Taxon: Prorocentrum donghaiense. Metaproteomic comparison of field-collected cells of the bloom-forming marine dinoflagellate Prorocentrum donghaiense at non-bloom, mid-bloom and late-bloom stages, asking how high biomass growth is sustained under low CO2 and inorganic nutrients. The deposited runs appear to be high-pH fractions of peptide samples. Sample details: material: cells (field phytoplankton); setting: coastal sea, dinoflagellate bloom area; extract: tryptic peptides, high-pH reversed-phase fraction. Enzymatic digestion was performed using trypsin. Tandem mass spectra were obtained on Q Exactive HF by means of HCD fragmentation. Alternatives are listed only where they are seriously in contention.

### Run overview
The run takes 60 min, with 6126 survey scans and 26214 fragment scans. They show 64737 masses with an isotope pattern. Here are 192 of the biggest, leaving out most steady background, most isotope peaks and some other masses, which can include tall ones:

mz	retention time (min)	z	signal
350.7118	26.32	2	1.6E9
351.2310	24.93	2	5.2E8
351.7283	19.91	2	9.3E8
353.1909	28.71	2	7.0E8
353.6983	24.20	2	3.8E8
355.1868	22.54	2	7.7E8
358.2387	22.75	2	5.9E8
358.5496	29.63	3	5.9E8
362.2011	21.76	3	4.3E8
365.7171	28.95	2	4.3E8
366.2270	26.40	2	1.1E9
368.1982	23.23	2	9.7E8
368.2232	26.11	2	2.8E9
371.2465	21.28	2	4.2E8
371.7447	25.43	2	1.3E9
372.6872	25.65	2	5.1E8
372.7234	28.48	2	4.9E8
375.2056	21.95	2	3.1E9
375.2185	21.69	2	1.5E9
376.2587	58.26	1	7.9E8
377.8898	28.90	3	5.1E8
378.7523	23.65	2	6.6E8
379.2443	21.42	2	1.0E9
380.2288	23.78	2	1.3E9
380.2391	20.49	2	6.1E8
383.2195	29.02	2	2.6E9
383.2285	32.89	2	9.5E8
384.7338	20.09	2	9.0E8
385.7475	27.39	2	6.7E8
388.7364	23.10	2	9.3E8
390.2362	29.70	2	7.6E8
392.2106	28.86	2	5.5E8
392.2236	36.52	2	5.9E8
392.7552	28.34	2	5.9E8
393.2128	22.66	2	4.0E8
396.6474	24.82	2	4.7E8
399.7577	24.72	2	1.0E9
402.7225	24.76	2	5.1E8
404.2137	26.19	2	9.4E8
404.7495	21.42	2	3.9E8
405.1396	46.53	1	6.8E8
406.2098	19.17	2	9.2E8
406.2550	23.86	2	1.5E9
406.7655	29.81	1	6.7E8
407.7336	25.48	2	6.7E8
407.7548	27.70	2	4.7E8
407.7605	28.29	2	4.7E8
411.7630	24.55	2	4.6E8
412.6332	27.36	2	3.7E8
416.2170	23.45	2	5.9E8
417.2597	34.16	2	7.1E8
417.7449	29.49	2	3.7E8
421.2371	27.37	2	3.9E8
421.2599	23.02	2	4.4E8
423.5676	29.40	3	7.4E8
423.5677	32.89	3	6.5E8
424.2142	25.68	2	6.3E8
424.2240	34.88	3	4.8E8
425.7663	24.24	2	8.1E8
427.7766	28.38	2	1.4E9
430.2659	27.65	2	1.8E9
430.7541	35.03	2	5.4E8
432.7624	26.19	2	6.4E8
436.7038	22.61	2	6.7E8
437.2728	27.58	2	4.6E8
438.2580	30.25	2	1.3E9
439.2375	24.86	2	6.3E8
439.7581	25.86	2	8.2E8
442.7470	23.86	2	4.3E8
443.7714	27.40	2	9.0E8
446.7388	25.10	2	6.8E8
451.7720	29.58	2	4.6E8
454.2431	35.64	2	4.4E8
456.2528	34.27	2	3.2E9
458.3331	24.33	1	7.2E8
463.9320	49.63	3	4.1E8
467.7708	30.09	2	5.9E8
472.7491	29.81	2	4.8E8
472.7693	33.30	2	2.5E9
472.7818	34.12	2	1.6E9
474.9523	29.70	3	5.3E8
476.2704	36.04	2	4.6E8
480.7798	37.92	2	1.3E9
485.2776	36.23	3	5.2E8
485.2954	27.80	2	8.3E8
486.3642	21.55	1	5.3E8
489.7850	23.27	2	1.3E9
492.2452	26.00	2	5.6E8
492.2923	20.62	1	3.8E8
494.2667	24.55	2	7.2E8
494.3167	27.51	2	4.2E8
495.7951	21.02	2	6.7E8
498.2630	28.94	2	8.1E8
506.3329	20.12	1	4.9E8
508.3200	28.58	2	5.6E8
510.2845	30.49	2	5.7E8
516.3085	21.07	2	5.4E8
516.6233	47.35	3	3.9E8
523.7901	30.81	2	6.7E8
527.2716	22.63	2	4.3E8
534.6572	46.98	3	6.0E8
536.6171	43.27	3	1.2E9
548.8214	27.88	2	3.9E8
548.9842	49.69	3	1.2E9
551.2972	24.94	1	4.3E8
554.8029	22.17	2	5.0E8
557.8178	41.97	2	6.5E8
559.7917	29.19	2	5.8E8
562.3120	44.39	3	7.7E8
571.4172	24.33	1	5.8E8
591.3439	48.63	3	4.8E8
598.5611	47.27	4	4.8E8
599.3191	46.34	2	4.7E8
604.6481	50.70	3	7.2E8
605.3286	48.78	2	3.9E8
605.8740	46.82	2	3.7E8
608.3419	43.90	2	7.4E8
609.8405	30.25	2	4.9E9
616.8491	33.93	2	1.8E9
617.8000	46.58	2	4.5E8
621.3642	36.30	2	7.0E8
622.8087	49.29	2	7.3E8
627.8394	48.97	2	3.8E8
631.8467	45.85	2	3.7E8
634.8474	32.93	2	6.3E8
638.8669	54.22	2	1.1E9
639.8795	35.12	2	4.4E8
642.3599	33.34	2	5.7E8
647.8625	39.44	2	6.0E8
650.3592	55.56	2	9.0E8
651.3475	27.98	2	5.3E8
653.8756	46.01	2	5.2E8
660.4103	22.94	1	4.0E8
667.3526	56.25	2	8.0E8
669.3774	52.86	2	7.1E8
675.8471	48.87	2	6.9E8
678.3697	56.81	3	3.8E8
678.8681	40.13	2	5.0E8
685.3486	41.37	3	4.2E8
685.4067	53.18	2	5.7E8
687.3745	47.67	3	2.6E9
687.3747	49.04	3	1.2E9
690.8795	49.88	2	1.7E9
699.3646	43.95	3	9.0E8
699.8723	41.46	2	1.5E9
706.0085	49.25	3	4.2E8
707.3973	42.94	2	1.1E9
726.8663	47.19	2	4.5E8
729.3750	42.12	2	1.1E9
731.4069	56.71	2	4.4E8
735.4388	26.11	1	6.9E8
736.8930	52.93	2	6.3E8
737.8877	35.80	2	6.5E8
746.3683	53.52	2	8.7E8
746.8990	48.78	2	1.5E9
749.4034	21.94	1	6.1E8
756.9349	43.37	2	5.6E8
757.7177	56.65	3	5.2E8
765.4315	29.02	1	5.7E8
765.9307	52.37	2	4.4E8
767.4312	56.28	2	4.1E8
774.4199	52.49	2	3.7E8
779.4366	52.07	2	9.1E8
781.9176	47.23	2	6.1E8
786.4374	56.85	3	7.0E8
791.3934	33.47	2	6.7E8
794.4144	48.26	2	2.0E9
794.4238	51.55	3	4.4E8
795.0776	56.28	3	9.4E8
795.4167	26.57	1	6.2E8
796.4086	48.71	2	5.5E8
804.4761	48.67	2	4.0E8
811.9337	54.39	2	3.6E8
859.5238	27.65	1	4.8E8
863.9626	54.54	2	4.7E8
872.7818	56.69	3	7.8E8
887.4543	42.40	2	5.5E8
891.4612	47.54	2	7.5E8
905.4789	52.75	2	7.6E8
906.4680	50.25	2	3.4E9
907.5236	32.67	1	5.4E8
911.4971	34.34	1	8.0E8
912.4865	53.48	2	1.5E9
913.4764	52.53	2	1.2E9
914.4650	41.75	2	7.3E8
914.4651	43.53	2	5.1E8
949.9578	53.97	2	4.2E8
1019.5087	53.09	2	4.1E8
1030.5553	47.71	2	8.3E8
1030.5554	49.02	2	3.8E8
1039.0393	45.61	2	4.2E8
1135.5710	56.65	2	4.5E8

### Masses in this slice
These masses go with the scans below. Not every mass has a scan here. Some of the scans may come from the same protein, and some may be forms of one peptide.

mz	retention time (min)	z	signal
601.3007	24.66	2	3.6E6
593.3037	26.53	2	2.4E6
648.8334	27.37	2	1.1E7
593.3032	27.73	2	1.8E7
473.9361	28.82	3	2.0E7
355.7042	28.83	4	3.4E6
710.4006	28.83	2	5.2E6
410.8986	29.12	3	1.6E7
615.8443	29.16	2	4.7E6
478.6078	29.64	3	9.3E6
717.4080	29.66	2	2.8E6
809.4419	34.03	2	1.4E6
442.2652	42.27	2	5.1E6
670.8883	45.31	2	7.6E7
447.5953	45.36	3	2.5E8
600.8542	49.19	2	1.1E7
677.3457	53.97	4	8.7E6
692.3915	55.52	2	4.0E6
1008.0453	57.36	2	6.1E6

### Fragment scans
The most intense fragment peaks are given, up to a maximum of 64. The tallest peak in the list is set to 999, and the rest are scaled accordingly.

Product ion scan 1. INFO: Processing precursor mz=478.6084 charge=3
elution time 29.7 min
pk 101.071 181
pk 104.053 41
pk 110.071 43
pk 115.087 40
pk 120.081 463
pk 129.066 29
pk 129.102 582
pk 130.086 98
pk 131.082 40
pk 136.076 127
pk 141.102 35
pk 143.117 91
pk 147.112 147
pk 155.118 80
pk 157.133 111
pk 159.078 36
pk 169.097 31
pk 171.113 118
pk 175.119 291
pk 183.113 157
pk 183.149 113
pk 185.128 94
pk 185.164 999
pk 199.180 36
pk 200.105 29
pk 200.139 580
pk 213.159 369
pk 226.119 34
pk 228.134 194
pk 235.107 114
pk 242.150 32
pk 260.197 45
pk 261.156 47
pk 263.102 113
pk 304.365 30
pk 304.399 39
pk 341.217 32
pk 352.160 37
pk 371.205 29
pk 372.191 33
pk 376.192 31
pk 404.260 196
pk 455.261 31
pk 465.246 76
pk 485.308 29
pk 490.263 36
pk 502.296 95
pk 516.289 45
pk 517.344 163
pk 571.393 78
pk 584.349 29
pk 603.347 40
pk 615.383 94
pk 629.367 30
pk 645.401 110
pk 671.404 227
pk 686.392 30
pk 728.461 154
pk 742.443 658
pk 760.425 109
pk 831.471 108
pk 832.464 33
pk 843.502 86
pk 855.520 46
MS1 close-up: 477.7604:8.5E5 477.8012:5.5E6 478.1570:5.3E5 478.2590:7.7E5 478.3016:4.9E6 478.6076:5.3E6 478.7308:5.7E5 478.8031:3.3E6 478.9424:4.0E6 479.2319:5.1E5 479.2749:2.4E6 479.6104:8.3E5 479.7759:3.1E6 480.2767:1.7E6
Peaks accounted for: 175.119 -> y1; 404.260 -> y3; 517.344 -> y4; 645.401 -> y5; 760.425 -> y6; 831.471 -> y7; 490.263 -> b4; 603.347 -> b5; 101.071 -> imm(Q); 120.081 -> imm(F)
Interpretation: KVDFLADQLSK[+14.0157]R
Match confidence: 90%
From: RNA helicase (PCOR1329_LOCUS9816, A0ABN9QBJ5, Prorocentrum cordatum)

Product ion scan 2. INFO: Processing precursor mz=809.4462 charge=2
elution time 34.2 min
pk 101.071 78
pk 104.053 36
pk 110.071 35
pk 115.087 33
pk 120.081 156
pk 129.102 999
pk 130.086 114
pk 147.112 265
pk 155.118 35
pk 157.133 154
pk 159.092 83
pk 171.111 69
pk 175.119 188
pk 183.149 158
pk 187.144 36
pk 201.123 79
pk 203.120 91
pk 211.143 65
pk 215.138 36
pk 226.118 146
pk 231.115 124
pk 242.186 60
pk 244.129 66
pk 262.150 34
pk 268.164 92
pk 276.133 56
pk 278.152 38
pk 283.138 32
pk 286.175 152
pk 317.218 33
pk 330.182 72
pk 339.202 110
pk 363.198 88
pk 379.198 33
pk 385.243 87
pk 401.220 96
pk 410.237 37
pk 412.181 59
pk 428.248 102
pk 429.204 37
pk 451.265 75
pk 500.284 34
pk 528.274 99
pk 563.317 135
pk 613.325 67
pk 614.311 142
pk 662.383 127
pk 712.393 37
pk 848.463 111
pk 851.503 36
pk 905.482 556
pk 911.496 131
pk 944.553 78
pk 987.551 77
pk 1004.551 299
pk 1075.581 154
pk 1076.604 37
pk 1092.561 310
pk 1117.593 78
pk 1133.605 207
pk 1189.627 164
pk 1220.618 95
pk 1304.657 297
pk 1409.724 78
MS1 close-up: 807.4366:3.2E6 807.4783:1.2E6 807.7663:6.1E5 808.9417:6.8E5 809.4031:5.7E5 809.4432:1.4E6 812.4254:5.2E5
Peaks accounted for: 175.119 -> y1; 262.150 -> y2; 363.198 -> y3; 563.317 -> y5; 662.383 -> y6; 848.463 -> y7; 905.482 -> y8; 1004.551 -> y9; 1075.581 -> y10; 1189.627 -> y11; 1304.657 -> y12; 428.248 -> b4; 613.325 -> b6; 712.393 -> b7; 410.237 -> b4-H2O; 157.133 -> a2; 159.092 -> imm(W)
Interpretation: ALKDNAVGWVTVTSR via the M+1 peak
Match confidence: 99%
From: Uncharacterized protein (PCOR1329_LOCUS46357, A0ABN9U972, Prorocentrum cordatum)

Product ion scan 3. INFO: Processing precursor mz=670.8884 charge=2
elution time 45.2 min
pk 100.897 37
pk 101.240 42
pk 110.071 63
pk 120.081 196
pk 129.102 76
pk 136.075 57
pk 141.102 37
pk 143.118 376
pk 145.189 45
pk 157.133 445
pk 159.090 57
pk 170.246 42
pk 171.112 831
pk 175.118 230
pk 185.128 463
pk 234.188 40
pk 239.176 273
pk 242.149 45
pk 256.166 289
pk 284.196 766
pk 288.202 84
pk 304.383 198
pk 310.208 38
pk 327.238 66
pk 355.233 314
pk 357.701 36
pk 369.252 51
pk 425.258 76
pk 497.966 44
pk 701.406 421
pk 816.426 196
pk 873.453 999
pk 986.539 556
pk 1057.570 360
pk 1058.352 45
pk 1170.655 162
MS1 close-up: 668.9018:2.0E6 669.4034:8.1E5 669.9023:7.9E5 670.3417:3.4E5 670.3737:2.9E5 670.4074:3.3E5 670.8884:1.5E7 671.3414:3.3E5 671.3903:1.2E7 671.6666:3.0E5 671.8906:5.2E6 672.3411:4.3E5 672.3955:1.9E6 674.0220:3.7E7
Peaks accounted for: 175.118 -> y1; 288.202 -> y2; 425.258 -> y3; 701.406 -> y5; 816.426 -> y6; 873.453 -> y7; 986.539 -> y8; 1057.570 -> y9; 1170.655 -> y10; 171.112 -> b2; 284.196 -> b3; 355.233 -> b4; 143.118 -> a2; 327.238 -> a4; 157.133 -> internal AL-CO; 185.128 -> internal AL; 242.149 -> internal ALG; 256.166 -> internal ALA; 110.071 -> imm(H); 136.075 -> imm(Y)
Interpretation: VALALGDYLHIR
Match confidence: 99%
From: a variant or close relative of RNA helicase (PCOR1329_LOCUS9816, A0ABN9QBJ5, Prorocentrum cordatum)

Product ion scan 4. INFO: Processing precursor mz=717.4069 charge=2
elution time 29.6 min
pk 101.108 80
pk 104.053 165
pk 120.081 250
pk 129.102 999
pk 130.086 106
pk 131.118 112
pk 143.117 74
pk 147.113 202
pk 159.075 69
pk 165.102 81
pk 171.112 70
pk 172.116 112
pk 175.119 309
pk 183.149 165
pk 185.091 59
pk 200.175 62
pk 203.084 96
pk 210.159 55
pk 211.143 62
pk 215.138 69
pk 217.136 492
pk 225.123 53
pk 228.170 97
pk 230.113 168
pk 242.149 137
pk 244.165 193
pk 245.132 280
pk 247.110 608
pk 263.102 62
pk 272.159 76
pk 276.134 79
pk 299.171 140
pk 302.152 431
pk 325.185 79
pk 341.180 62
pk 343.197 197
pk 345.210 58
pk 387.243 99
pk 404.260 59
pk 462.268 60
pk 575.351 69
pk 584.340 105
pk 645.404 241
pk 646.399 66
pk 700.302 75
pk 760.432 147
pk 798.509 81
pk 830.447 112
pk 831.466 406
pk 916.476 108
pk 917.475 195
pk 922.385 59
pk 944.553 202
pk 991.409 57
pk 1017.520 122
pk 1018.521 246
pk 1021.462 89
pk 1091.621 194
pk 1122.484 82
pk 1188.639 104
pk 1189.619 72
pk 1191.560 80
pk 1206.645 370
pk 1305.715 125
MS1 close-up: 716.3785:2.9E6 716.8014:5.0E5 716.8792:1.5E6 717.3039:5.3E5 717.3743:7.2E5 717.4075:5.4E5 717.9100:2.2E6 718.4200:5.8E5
The same neutral mass as scan 1, in a different charge state and at about the same time. Recurring here: that scan's y1, y3, y5, y6 and y7.
Peaks accounted for: 175.119 -> y1; 404.260 -> y3; 645.404 -> y5; 760.432 -> y6; 831.466 -> y7; 944.553 -> y8; 1091.621 -> y9; 1206.645 -> y10; 1305.715 -> y11; 228.170 -> b2; 343.197 -> b3; 917.475 -> b8; 1188.639 -> y10-H2O; 1189.619 -> y10-NH3; 210.159 -> b2-H2O; 211.143 -> b2-NH3; 325.185 -> b3-H2O; 101.108 -> a1; 200.175 -> a2; 120.081 -> imm(F)
Interpretation: KVDFLADQLSK[+14.0157]R
Match confidence: 85%
Other contenders: something else (prob. 15%)
From: RNA helicase (PCOR1329_LOCUS9816, A0ABN9QBJ5, Prorocentrum cordatum)

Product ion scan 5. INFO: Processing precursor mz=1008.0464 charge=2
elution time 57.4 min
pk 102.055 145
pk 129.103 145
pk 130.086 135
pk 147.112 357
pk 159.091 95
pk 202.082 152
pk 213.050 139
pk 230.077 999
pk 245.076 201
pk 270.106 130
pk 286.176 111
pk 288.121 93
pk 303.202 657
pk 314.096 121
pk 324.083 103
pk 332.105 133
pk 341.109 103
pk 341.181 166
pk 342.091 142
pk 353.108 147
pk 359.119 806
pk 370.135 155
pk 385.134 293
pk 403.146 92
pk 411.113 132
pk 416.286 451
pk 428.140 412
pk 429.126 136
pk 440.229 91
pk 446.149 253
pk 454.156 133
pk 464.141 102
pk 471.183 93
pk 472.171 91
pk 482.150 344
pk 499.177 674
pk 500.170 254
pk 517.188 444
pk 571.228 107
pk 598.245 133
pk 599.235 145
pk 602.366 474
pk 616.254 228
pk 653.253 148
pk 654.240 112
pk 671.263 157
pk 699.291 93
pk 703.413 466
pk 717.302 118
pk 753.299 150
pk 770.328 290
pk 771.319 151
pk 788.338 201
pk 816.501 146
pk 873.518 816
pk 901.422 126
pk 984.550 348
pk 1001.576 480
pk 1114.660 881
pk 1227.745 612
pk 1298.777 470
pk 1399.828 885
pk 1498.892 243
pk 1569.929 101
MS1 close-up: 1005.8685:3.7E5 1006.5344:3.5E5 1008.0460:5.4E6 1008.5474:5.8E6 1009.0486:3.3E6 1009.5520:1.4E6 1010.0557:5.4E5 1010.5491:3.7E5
Peaks accounted for: 147.112 -> y1; 303.202 -> y3; 416.286 -> y4; 602.366 -> y5; 703.413 -> y6; 816.501 -> y7; 873.518 -> y8; 1001.576 -> y9; 1114.660 -> y10; 1227.745 -> y11; 1298.777 -> y12; 1399.828 -> y13; 1498.892 -> y14; 1569.929 -> y15; 230.077 -> b2; 359.119 -> b3; 446.149 -> b4; 517.188 -> b5; 616.254 -> b6; 717.302 -> b7; 788.338 -> b8; 901.422 -> b9; 129.103 -> y1-H2O; 130.086 -> y1-NH3; 286.176 -> y3-NH3; 984.550 -> y9-NH3; 213.050 -> b2-NH3; 341.109 -> b3-H2O; 342.091 -> b3-NH3; 428.140 -> b4-H2O; 429.126 -> b4-NH3; 499.177 -> b5-H2O; 598.245 -> b6-H2O; 599.235 -> b6-NH3; 699.291 -> b7-H2O; 770.328 -> b8-H2O; 771.319 -> b8-NH3; 202.082 -> a2; 245.076 -> internal DE; 270.106 -> internal ESA-H2O; 288.121 -> internal ESA; 314.096 -> internal DES-H2O; 332.105 -> internal DES; 403.146 -> internal DESA; 102.055 -> imm(E); 159.091 -> imm(W)
Interpretation: NDESAVTAIIQGLTWLGVK
Match confidence: 99%
From: glutamate--tRNA ligase (PCOR1329_LOCUS40894, A0ABN9TNV8, Prorocentrum cordatum)

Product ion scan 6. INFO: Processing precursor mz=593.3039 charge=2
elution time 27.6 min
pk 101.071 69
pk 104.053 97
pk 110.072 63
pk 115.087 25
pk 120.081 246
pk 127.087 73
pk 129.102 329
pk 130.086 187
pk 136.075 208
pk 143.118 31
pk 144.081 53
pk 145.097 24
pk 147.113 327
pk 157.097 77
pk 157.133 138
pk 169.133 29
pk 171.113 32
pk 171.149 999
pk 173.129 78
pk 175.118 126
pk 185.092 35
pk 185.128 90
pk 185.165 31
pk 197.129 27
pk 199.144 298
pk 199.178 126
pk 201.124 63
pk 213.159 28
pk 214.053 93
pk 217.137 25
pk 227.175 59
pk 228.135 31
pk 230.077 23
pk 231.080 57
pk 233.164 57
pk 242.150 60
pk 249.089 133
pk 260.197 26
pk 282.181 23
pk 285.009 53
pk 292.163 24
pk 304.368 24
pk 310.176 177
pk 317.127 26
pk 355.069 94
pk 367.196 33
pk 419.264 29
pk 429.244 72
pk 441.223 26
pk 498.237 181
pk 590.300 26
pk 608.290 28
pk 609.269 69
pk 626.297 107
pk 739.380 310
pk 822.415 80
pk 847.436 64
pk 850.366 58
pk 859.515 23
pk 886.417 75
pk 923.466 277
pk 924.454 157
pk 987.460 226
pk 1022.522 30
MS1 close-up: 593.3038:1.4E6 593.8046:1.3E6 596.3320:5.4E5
Peaks accounted for: 147.113 -> y1; 498.237 -> y4; 626.297 -> y5; 739.380 -> y6; 886.417 -> y7; 987.460 -> y8; 199.144 -> b2; 129.102 -> y1-H2O; 130.086 -> y1-NH3; 609.269 -> y5-NH3; 822.415 -> y7-CH4SO; 923.466 -> y8-CH4SO; 282.181 -> b3-H2O; 171.149 -> a2; 173.129 -> internal VT-CO; 201.124 -> internal VT; 231.080 -> internal TM[+15.9949]-H2O; 242.150 -> internal LQ; 249.089 -> internal TM[+15.9949]; 101.071 -> imm(Q); 104.053 -> imm(M); 120.081 -> imm(F)
Interpretation: VVTM[+15.9949]LQGM[+15.9949]FK
Match confidence: 99%
From: Uncharacterized protein (PCOR1329_LOCUS42600, A0ABN9TV18, Prorocentrum cordatum)

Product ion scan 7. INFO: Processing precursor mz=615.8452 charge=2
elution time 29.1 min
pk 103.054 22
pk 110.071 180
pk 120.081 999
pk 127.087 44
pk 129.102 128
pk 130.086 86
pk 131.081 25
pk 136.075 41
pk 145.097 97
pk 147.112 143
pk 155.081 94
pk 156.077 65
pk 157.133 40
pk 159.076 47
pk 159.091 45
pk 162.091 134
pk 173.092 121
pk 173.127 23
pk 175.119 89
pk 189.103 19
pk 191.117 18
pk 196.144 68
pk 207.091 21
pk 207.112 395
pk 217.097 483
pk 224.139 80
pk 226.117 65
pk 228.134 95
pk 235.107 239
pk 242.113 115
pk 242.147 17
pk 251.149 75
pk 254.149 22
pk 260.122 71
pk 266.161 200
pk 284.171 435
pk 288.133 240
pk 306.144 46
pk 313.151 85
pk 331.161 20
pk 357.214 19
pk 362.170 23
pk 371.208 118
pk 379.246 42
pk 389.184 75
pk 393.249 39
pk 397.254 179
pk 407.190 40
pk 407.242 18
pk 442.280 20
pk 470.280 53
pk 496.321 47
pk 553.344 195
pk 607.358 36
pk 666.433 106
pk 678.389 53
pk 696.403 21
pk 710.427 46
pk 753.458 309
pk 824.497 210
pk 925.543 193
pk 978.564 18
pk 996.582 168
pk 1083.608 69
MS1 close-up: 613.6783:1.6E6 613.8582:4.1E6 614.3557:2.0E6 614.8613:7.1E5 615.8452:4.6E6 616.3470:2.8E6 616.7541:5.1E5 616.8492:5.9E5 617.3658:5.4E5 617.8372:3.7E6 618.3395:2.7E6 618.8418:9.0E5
Peaks accounted for: 147.112 -> y1; 284.171 -> y2; 397.254 -> y3; 496.321 -> y4; 553.344 -> y5; 666.433 -> y6; 753.458 -> y7; 824.497 -> y8; 925.543 -> y9; 996.582 -> y10; 1083.608 -> y11; 235.107 -> b2; 306.144 -> b3; 407.190 -> b4; 129.102 -> y1-H2O; 130.086 -> y1-NH3; 266.161 -> y2-H2O; 379.246 -> y3-H2O; 978.564 -> y10-H2O; 217.097 -> b2-H2O; 288.133 -> b3-H2O; 389.184 -> b4-H2O; 207.112 -> a2; 131.081 -> internal SA-CO; 145.097 -> internal AT-CO; 155.081 -> internal AT-H2O; 159.076 -> internal SA; 173.092 -> internal AT; 242.113 -> internal SAT-H2O; 251.149 -> internal IH; 260.122 -> internal SAT; 331.161 -> internal SATA; 357.214 -> internal SLGV; 407.242 -> internal GVIH; 110.071 -> imm(H); 120.081 -> imm(F)
Interpretation: FSATASLGVIHK
Match confidence: 99%
From: 26S proteasome non-ATPase regulatory subunit 1 homolog (PCOR1329_LOCUS5850, A0ABN9PTM5, Prorocentrum cordatum)

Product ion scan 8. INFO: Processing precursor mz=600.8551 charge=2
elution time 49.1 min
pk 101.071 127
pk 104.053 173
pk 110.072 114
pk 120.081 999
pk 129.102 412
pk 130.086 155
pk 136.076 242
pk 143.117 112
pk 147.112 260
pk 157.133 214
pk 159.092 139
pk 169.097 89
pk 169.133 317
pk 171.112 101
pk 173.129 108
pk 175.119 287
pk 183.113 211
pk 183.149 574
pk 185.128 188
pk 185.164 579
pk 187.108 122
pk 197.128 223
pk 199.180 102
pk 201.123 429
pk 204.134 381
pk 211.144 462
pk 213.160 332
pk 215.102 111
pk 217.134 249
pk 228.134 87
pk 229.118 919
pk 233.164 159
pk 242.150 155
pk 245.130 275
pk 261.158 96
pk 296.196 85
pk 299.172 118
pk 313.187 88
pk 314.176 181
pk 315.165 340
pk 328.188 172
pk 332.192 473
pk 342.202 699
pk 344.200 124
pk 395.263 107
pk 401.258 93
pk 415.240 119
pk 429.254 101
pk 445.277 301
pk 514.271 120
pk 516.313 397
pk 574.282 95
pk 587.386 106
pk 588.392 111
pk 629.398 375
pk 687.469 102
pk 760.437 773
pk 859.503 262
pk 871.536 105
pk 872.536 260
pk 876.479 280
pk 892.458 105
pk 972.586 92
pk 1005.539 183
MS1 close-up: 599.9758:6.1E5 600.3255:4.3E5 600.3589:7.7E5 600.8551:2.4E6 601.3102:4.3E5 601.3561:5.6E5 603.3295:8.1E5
Peaks accounted for: 147.112 -> y1; 204.134 -> y2; 332.192 -> y3; 445.277 -> y4; 516.313 -> y5; 629.398 -> y6; 760.437 -> y7; 859.503 -> y8; 972.586 -> y9; 229.118 -> b2; 342.202 -> b3; 129.102 -> y1-H2O; 130.086 -> y1-NH3; 187.108 -> y2-NH3; 315.165 -> y3-NH3; 201.123 -> a2; 299.172 -> internal IQG; 313.187 -> internal AIQ; 328.188 -> internal DLV; 344.200 -> internal LVM; 429.254 -> internal MLAI; 101.071 -> imm(Q); 104.053 -> imm(M)
Interpretation: LDLVMLAIQGK
Match confidence: 99%
From: Uncharacterized protein (PCOR1329_LOCUS42600, A0ABN9TV18, Prorocentrum cordatum) (or a close relative)

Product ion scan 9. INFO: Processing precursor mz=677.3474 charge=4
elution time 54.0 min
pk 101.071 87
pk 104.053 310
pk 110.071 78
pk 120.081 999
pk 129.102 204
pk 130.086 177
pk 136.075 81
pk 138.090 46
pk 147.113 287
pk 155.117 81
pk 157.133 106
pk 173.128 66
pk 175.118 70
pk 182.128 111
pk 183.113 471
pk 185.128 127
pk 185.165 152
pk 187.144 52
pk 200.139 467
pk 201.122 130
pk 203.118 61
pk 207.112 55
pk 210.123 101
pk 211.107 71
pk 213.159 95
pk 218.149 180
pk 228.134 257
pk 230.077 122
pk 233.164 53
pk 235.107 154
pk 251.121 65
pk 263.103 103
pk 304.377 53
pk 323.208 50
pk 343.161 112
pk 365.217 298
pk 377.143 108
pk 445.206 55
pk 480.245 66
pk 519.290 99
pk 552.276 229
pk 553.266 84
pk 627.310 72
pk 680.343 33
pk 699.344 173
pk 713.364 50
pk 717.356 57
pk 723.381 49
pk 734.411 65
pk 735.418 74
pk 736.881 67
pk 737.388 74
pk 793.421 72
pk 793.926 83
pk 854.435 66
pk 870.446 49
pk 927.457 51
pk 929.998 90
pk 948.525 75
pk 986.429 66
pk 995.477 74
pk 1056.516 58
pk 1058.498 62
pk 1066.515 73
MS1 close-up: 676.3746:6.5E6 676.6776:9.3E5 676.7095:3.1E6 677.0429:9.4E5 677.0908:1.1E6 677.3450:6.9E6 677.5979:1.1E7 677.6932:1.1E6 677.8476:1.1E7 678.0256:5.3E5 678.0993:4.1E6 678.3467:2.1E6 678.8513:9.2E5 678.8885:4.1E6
Peaks accounted for: 147.113 -> y1; 218.149 -> y2; 365.217 -> y3; 183.113 -> y3(2+); 480.245 -> y4; 627.310 -> y5; 854.435 -> y7; 1066.515 -> y9; 680.343 -> y11(2+); 736.881 -> y12(2+); 793.421 -> y13(2+); 929.998 -> y16(2+); 228.134 -> b2; 717.356 -> b6; 129.102 -> y1-H2O; 130.086 -> y1-NH3; 201.122 -> y2-NH3; 210.123 -> b2-H2O; 211.107 -> b2-NH3; 323.208 -> b3-H2O; 552.276 -> b5-H2O; 553.266 -> b5-NH3; 699.344 -> b6-H2O; 101.071 -> a1; 200.139 -> a2; 185.165 -> internal VL-CO; 213.159 -> internal VL; 230.077 -> internal ND; 235.107 -> internal DF-CO; 263.103 -> internal DF; 343.161 -> internal LND; 377.143 -> internal NDF; 104.053 -> imm(M); 110.071 -> imm(H); 120.081 -> imm(F); 737.388 -> y12(2+) isotope; 793.926 -> y13(2+) isotope
Interpretation: QVLNDFMSSVLLHRPDQVFDFAK
Match confidence: 99%
From: RIIa domain-containing protein (PCOR1329_LOCUS20313, A0ABN9RM49, Prorocentrum cordatum)

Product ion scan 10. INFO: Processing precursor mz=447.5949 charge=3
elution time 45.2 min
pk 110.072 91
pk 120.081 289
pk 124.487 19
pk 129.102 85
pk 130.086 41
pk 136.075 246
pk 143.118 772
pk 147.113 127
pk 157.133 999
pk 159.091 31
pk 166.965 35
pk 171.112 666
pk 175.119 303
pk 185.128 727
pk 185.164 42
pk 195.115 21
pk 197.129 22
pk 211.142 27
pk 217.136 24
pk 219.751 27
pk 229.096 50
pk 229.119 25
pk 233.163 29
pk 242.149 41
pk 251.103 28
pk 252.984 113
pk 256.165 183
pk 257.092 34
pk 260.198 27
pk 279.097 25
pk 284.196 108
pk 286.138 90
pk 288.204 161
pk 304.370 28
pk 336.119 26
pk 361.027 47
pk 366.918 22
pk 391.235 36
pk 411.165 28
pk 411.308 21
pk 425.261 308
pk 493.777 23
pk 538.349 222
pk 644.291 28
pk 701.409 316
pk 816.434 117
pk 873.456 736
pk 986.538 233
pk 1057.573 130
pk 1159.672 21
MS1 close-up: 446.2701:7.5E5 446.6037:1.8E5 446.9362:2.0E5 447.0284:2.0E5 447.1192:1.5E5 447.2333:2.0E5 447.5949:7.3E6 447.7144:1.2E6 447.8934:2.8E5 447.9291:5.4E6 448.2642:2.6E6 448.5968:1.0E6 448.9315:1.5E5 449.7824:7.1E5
The same neutral mass as scan 3, in a different charge state and at about the same time. Shared peaks include that scan's y1, y2, y3, y5, y6, y7, y8 and y9.
Peaks accounted for: 175.119 -> y1; 288.204 -> y2; 425.261 -> y3; 538.349 -> y4; 701.409 -> y5; 816.434 -> y6; 873.456 -> y7; 986.538 -> y8; 493.777 -> y8(2+); 1057.573 -> y9; 171.112 -> b2; 284.196 -> b3; 143.118 -> a2; 157.133 -> internal AL-CO; 185.128 -> internal AL; 242.149 -> internal ALG; 251.103 -> internal DY-CO; 256.165 -> internal ALA; 279.097 -> internal DY; 286.138 -> internal LGD; 336.119 -> internal GDY; 110.072 -> imm(H); 136.075 -> imm(Y)
Interpretation: VALALGDYLHIR
Match confidence: 99%
From: a variant or close relative of RNA helicase (PCOR1329_LOCUS9816, A0ABN9QBJ5, Prorocentrum cordatum)

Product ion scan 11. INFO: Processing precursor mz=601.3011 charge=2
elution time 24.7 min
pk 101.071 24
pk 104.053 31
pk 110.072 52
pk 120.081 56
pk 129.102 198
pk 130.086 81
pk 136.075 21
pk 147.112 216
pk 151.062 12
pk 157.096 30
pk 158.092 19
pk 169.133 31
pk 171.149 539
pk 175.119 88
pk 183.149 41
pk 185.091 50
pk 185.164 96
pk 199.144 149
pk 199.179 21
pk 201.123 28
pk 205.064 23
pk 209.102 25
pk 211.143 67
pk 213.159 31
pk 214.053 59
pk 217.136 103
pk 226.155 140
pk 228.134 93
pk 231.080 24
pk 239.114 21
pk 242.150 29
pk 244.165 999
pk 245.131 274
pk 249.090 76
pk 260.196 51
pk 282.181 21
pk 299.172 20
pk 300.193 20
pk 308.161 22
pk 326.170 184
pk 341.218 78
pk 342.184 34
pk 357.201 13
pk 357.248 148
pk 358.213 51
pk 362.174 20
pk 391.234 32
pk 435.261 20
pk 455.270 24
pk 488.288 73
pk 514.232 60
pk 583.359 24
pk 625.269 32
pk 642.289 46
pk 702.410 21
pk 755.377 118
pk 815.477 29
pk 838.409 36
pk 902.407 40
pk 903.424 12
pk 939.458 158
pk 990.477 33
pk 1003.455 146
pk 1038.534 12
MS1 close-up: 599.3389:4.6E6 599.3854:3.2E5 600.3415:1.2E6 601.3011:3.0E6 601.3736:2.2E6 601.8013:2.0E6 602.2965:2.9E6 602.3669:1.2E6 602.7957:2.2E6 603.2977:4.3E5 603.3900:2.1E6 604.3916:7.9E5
Peaks accounted for: nothing assigned
Interpretation: no reliable match

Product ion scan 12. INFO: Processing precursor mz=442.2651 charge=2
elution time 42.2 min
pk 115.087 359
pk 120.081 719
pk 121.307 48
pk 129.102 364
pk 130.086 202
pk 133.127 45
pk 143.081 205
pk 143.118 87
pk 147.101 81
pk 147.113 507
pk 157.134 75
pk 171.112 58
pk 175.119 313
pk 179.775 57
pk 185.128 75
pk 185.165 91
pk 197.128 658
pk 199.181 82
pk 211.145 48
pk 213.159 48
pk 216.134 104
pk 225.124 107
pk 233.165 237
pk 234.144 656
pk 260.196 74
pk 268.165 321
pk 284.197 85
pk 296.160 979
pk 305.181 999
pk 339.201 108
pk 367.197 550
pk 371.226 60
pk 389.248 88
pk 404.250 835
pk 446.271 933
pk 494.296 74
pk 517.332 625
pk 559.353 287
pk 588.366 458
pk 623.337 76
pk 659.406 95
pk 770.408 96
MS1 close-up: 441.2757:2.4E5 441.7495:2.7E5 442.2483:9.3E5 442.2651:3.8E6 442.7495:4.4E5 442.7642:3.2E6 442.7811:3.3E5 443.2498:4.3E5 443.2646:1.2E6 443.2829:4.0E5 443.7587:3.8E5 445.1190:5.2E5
Peaks accounted for: 147.113 -> y1; 234.144 -> y2; 305.181 -> y3; 404.250 -> y4; 517.332 -> y5; 588.366 -> y6; 659.406 -> y7; 225.124 -> b2; 296.160 -> b3; 367.197 -> b4; 129.102 -> y1-H2O; 130.086 -> y1-NH3; 216.134 -> y2-H2O; 197.128 -> a2; 268.165 -> a3; 339.201 -> a4; 115.087 -> internal AA-CO; 143.081 -> internal AA; 143.118 -> internal VA-CO; 157.134 -> internal LA-CO; 171.112 -> internal VA; 185.128 -> internal LA; 185.165 -> internal LV-CO; 213.159 -> internal LV; 284.197 -> internal ALV; 371.226 -> internal LVAS
Interpretation: [-17.0265]-QLAALVASK
Match confidence: 99%
From: 26S proteasome non-ATPase regulatory subunit 1 homolog (PCOR1329_LOCUS5850, A0ABN9PTM5, Prorocentrum cordatum)

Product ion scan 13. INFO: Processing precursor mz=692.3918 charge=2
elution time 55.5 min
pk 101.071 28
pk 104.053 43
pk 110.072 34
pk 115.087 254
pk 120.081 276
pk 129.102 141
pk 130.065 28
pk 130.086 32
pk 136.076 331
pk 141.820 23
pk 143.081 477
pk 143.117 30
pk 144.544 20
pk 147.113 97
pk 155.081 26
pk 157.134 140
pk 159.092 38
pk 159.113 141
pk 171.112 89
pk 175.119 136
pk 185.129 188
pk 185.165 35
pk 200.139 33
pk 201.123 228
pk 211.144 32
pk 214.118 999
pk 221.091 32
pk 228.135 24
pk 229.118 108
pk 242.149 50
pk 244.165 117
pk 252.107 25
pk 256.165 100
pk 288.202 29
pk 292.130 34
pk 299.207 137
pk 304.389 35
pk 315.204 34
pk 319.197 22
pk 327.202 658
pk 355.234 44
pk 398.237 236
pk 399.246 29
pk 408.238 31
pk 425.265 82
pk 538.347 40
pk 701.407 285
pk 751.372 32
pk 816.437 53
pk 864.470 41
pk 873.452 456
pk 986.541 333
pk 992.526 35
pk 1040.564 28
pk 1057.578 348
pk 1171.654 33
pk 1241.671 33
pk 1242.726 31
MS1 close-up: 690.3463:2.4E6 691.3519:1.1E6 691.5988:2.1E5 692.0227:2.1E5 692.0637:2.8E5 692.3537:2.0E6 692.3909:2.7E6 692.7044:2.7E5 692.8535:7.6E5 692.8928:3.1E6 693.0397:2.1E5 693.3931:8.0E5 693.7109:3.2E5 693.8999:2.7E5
Against scan 10, the neutral mass is about 43.01 Da heavier. The peaks in common include that scan's y2, y3, y4, y5, y6, y7, y8 and y9. Moved by the same mass: scan 10's b2 to 214.118, b3 to 327.202.
Peaks accounted for: 175.119 -> y1; 288.202 -> y2; 425.265 -> y3; 538.347 -> y4; 701.407 -> y5; 816.437 -> y6; 873.452 -> y7; 986.541 -> y8; 1057.578 -> y9; 143.081 -> b1; 214.118 -> b2; 327.202 -> b3; 398.237 -> b4; 408.238 -> y3-NH3; 115.087 -> a1; 299.207 -> a3; 143.117 -> internal LG-CO; 157.134 -> internal AL-CO; 171.112 -> internal LG; 185.129 -> internal AL; 242.149 -> internal ALG; 256.165 -> internal ALA; 355.234 -> internal LALG; 110.072 -> imm(H); 136.076 -> imm(Y)
Interpretation: [+43.0058]-VALALGDYLHIR
Match confidence: 90%
From: a variant or close relative of RNA helicase (PCOR1329_LOCUS9816, A0ABN9QBJ5, Prorocentrum cordatum)

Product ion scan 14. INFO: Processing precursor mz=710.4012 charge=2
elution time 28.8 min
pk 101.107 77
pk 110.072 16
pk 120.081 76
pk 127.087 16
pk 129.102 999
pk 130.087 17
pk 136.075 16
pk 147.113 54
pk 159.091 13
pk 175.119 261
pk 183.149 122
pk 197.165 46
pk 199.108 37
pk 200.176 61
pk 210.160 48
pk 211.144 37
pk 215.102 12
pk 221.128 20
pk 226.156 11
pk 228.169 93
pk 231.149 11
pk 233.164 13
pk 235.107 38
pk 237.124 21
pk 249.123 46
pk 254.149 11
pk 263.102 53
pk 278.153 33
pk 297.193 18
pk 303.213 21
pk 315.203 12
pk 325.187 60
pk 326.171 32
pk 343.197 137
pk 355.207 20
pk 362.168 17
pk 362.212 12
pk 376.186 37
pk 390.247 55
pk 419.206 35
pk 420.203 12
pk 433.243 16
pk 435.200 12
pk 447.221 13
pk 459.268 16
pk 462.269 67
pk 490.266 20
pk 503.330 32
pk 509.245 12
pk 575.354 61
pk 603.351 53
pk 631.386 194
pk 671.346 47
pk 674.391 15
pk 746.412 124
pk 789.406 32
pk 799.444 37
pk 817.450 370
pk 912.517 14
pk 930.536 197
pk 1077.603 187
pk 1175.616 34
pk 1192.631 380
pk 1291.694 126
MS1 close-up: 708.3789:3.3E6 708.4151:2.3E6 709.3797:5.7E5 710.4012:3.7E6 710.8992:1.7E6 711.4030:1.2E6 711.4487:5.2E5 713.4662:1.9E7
Against scan 4, the neutral mass is about 14.01 Da lighter. Recurring here: scan 4's b2, b3 and y1. Shifted by that mass: scan 4's y3 to 390.247, y5 to 631.386, y6 to 746.412, y7 to 817.450, y8 to 930.536.
Peaks accounted for: 175.119 -> y1; 303.213 -> y2; 390.247 -> y3; 503.330 -> y4; 631.386 -> y5; 746.412 -> y6; 817.450 -> y7; 930.536 -> y8; 1077.603 -> y9; 1192.631 -> y10; 1291.694 -> y11; 228.169 -> b2; 343.197 -> b3; 490.266 -> b4; 603.351 -> b5; 674.391 -> b6; 789.406 -> b7; 799.444 -> y7-H2O; 912.517 -> y8-H2O; 1175.616 -> y10-NH3; 210.160 -> b2-H2O; 211.144 -> b2-NH3; 325.187 -> b3-H2O; 326.171 -> b3-NH3; 101.107 -> a1; 200.176 -> a2; 315.203 -> a3; 462.269 -> a4; 575.354 -> a5; 215.102 -> internal VD; 235.107 -> internal DF-CO; 263.102 -> internal DF; 362.168 -> internal VDF; 376.186 -> internal DFL; 447.221 -> internal DFLA; 120.081 -> imm(F)
Interpretation: KVDFLADQLSKR
Match confidence: 99%
From: RNA helicase (PCOR1329_LOCUS9816, A0ABN9QBJ5, Prorocentrum cordatum)

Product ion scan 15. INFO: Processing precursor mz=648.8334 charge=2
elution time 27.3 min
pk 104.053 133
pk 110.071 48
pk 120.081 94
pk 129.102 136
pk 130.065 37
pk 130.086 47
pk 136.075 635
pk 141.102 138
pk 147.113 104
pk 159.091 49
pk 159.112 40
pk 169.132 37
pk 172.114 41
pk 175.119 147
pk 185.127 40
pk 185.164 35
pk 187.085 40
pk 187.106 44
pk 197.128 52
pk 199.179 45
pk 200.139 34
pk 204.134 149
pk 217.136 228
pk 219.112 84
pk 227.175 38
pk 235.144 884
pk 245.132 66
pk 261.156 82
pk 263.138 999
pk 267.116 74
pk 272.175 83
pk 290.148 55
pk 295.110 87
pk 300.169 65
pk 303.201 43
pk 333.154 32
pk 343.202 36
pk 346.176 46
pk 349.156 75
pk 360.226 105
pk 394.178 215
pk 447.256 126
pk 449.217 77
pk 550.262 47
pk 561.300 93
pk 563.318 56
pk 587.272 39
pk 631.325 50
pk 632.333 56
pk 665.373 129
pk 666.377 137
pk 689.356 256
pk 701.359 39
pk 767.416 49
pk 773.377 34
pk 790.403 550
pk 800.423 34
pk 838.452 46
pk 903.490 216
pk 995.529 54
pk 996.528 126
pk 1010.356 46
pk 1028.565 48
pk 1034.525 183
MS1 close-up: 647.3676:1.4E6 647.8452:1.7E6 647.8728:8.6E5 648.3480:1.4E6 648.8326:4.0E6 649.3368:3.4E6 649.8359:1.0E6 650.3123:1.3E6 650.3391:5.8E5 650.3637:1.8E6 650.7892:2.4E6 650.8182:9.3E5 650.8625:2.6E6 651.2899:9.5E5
Peaks accounted for: 147.113 -> y1; 204.134 -> y2; 303.201 -> y3; 360.226 -> y4; 447.256 -> y5; 561.300 -> y6; 632.333 -> y7; 689.356 -> y8; 790.403 -> y9; 903.490 -> y10; 1034.525 -> y11; 263.138 -> b2; 394.178 -> b3; 129.102 -> y1-H2O; 130.086 -> y1-NH3; 187.106 -> y2-NH3; 773.377 -> y9-NH3; 235.144 -> a2; 217.136 -> internal MI-CO; 245.132 -> internal MI; 267.116 -> internal YM-CO; 295.110 -> internal YM; 104.053 -> imm(M); 136.075 -> imm(Y)
Interpretation: VYMITGANSGVGK
Match confidence: 99%
From: DNA (cytosine-5-)-methyltransferase (PCOR1329_LOCUS37396, A0ABN9TB40, Prorocentrum cordatum)

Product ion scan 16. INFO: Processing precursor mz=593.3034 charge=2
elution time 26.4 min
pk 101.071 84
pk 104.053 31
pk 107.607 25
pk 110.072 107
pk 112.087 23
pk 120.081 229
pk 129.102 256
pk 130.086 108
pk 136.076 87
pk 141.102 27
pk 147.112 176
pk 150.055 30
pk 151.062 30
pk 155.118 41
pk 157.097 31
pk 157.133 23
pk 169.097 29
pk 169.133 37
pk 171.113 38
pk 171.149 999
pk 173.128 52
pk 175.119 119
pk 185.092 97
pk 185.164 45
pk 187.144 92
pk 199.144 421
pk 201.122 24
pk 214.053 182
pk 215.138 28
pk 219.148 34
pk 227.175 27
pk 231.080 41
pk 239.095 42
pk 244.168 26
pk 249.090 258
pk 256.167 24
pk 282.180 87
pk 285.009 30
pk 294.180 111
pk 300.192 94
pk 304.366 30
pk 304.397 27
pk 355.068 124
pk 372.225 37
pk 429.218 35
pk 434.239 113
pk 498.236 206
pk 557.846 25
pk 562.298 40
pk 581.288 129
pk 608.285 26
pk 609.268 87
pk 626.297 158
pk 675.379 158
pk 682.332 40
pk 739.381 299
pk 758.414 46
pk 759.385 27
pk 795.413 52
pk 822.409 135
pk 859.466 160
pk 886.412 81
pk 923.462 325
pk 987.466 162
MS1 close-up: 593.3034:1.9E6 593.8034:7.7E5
The same precursor as scan 6. The peaks in common include scan 6's b2, y1, y4, y5, y6, y7 and y8.
Peaks accounted for: 147.112 -> y1; 294.180 -> y2; 498.236 -> y4; 626.297 -> y5; 739.381 -> y6; 886.412 -> y7; 987.466 -> y8; 199.144 -> b2; 300.192 -> b3; 129.102 -> y1-H2O; 130.086 -> y1-NH3; 434.239 -> y4-CH4SO; 562.298 -> y5-CH4SO; 609.268 -> y5-NH3; 675.379 -> y6-CH4SO; 923.462 -> y8-CH4SO; 282.180 -> b3-H2O; 429.218 -> b4-H2O; 171.149 -> a2; 173.128 -> internal VT-CO; 201.122 -> internal VT; 231.080 -> internal TM[+15.9949]-H2O; 249.090 -> internal TM[+15.9949]; 101.071 -> imm(Q); 104.053 -> imm(M); 120.081 -> imm(F)
Interpretation: VVTM[+15.9949]LQGM[+15.9949]FK
Match confidence: 99%
From: Uncharacterized protein (PCOR1329_LOCUS42600, A0ABN9TV18, Prorocentrum cordatum)

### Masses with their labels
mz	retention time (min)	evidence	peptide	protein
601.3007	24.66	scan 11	unlabelled	-
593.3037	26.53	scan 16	VVTM[+15.9949]LQGM[+15.9949]FK	Uncharacterized protein (A0ABN9TV18)
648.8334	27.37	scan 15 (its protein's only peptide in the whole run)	VYMITGANSGVGK	DNA (cytosine-5-)-methyltransferase (A0ABN9TB40) (rests on one peptide)
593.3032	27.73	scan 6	VVTM[+15.9949]LQGM[+15.9949]FK	Uncharacterized protein (A0ABN9TV18)
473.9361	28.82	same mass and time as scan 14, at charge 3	KVDFLADQLSKR	RNA helicase (A0ABN9QBJ5)
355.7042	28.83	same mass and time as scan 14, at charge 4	KVDFLADQLSKR	RNA helicase (A0ABN9QBJ5)
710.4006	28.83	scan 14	KVDFLADQLSKR	RNA helicase (A0ABN9QBJ5)
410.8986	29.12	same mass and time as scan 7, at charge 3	FSATASLGVIHK	26S proteasome non-ATPase regulatory subunit 1 homolog (A0ABN9PTM5)
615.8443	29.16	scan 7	FSATASLGVIHK	26S proteasome non-ATPase regulatory subunit 1 homolog (A0ABN9PTM5)
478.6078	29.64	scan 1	KVDFLADQLSK[+14.0157]R	RNA helicase (A0ABN9QBJ5)
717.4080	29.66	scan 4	KVDFLADQLSK[+14.0157]R	RNA helicase (A0ABN9QBJ5)
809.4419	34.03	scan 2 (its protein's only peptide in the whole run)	ALKDNAVGWVTVTSR via the M+1 peak	Uncharacterized protein (A0ABN9U972) (rests on one peptide)
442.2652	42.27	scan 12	[-17.0265]-QLAALVASK	26S proteasome non-ATPase regulatory subunit 1 homolog (A0ABN9PTM5)
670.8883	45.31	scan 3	VALALGDYLHIR	a variant or close relative of RNA helicase (A0ABN9QBJ5)
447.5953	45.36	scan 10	VALALGDYLHIR	a variant or close relative of RNA helicase (A0ABN9QBJ5)
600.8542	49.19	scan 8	LDLVMLAIQGK	Uncharacterized protein (A0ABN9TV18) (or a close relative)
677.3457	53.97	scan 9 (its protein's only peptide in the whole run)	QVLNDFMSSVLLHRPDQVFDFAK	RIIa domain-containing protein (A0ABN9RM49) (rests on one peptide)
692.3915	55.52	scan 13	[+43.0058]-VALALGDYLHIR	a variant or close relative of RNA helicase (A0ABN9QBJ5)
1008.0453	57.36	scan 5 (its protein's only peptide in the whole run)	NDESAVTAIIQGLTWLGVK	glutamate--tRNA ligase (A0ABN9TNV8) (rests on one peptide)

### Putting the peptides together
- Scans 1, 3, 4, 10, 13 and 14: 2 peptides of RNA helicase (PCOR1329_LOCUS9816, A0ABN9QBJ5, Prorocentrum cordatum) or of its close relatives.
- Scans 6, 8 and 16: 2 peptides of Uncharacterized protein (PCOR1329_LOCUS42600, A0ABN9TV18, Prorocentrum cordatum). These scans cover residues 30-39 and 461-471 of its 732 residues. 1 of the peptides could also come from a close relative.
- Scans 7 and 12: 2 peptides of 26S proteasome non-ATPase regulatory subunit 1 homolog (PCOR1329_LOCUS5850, A0ABN9PTM5, Prorocentrum cordatum). These scans cover residues 69-77 and 421-432 of its 1087 residues.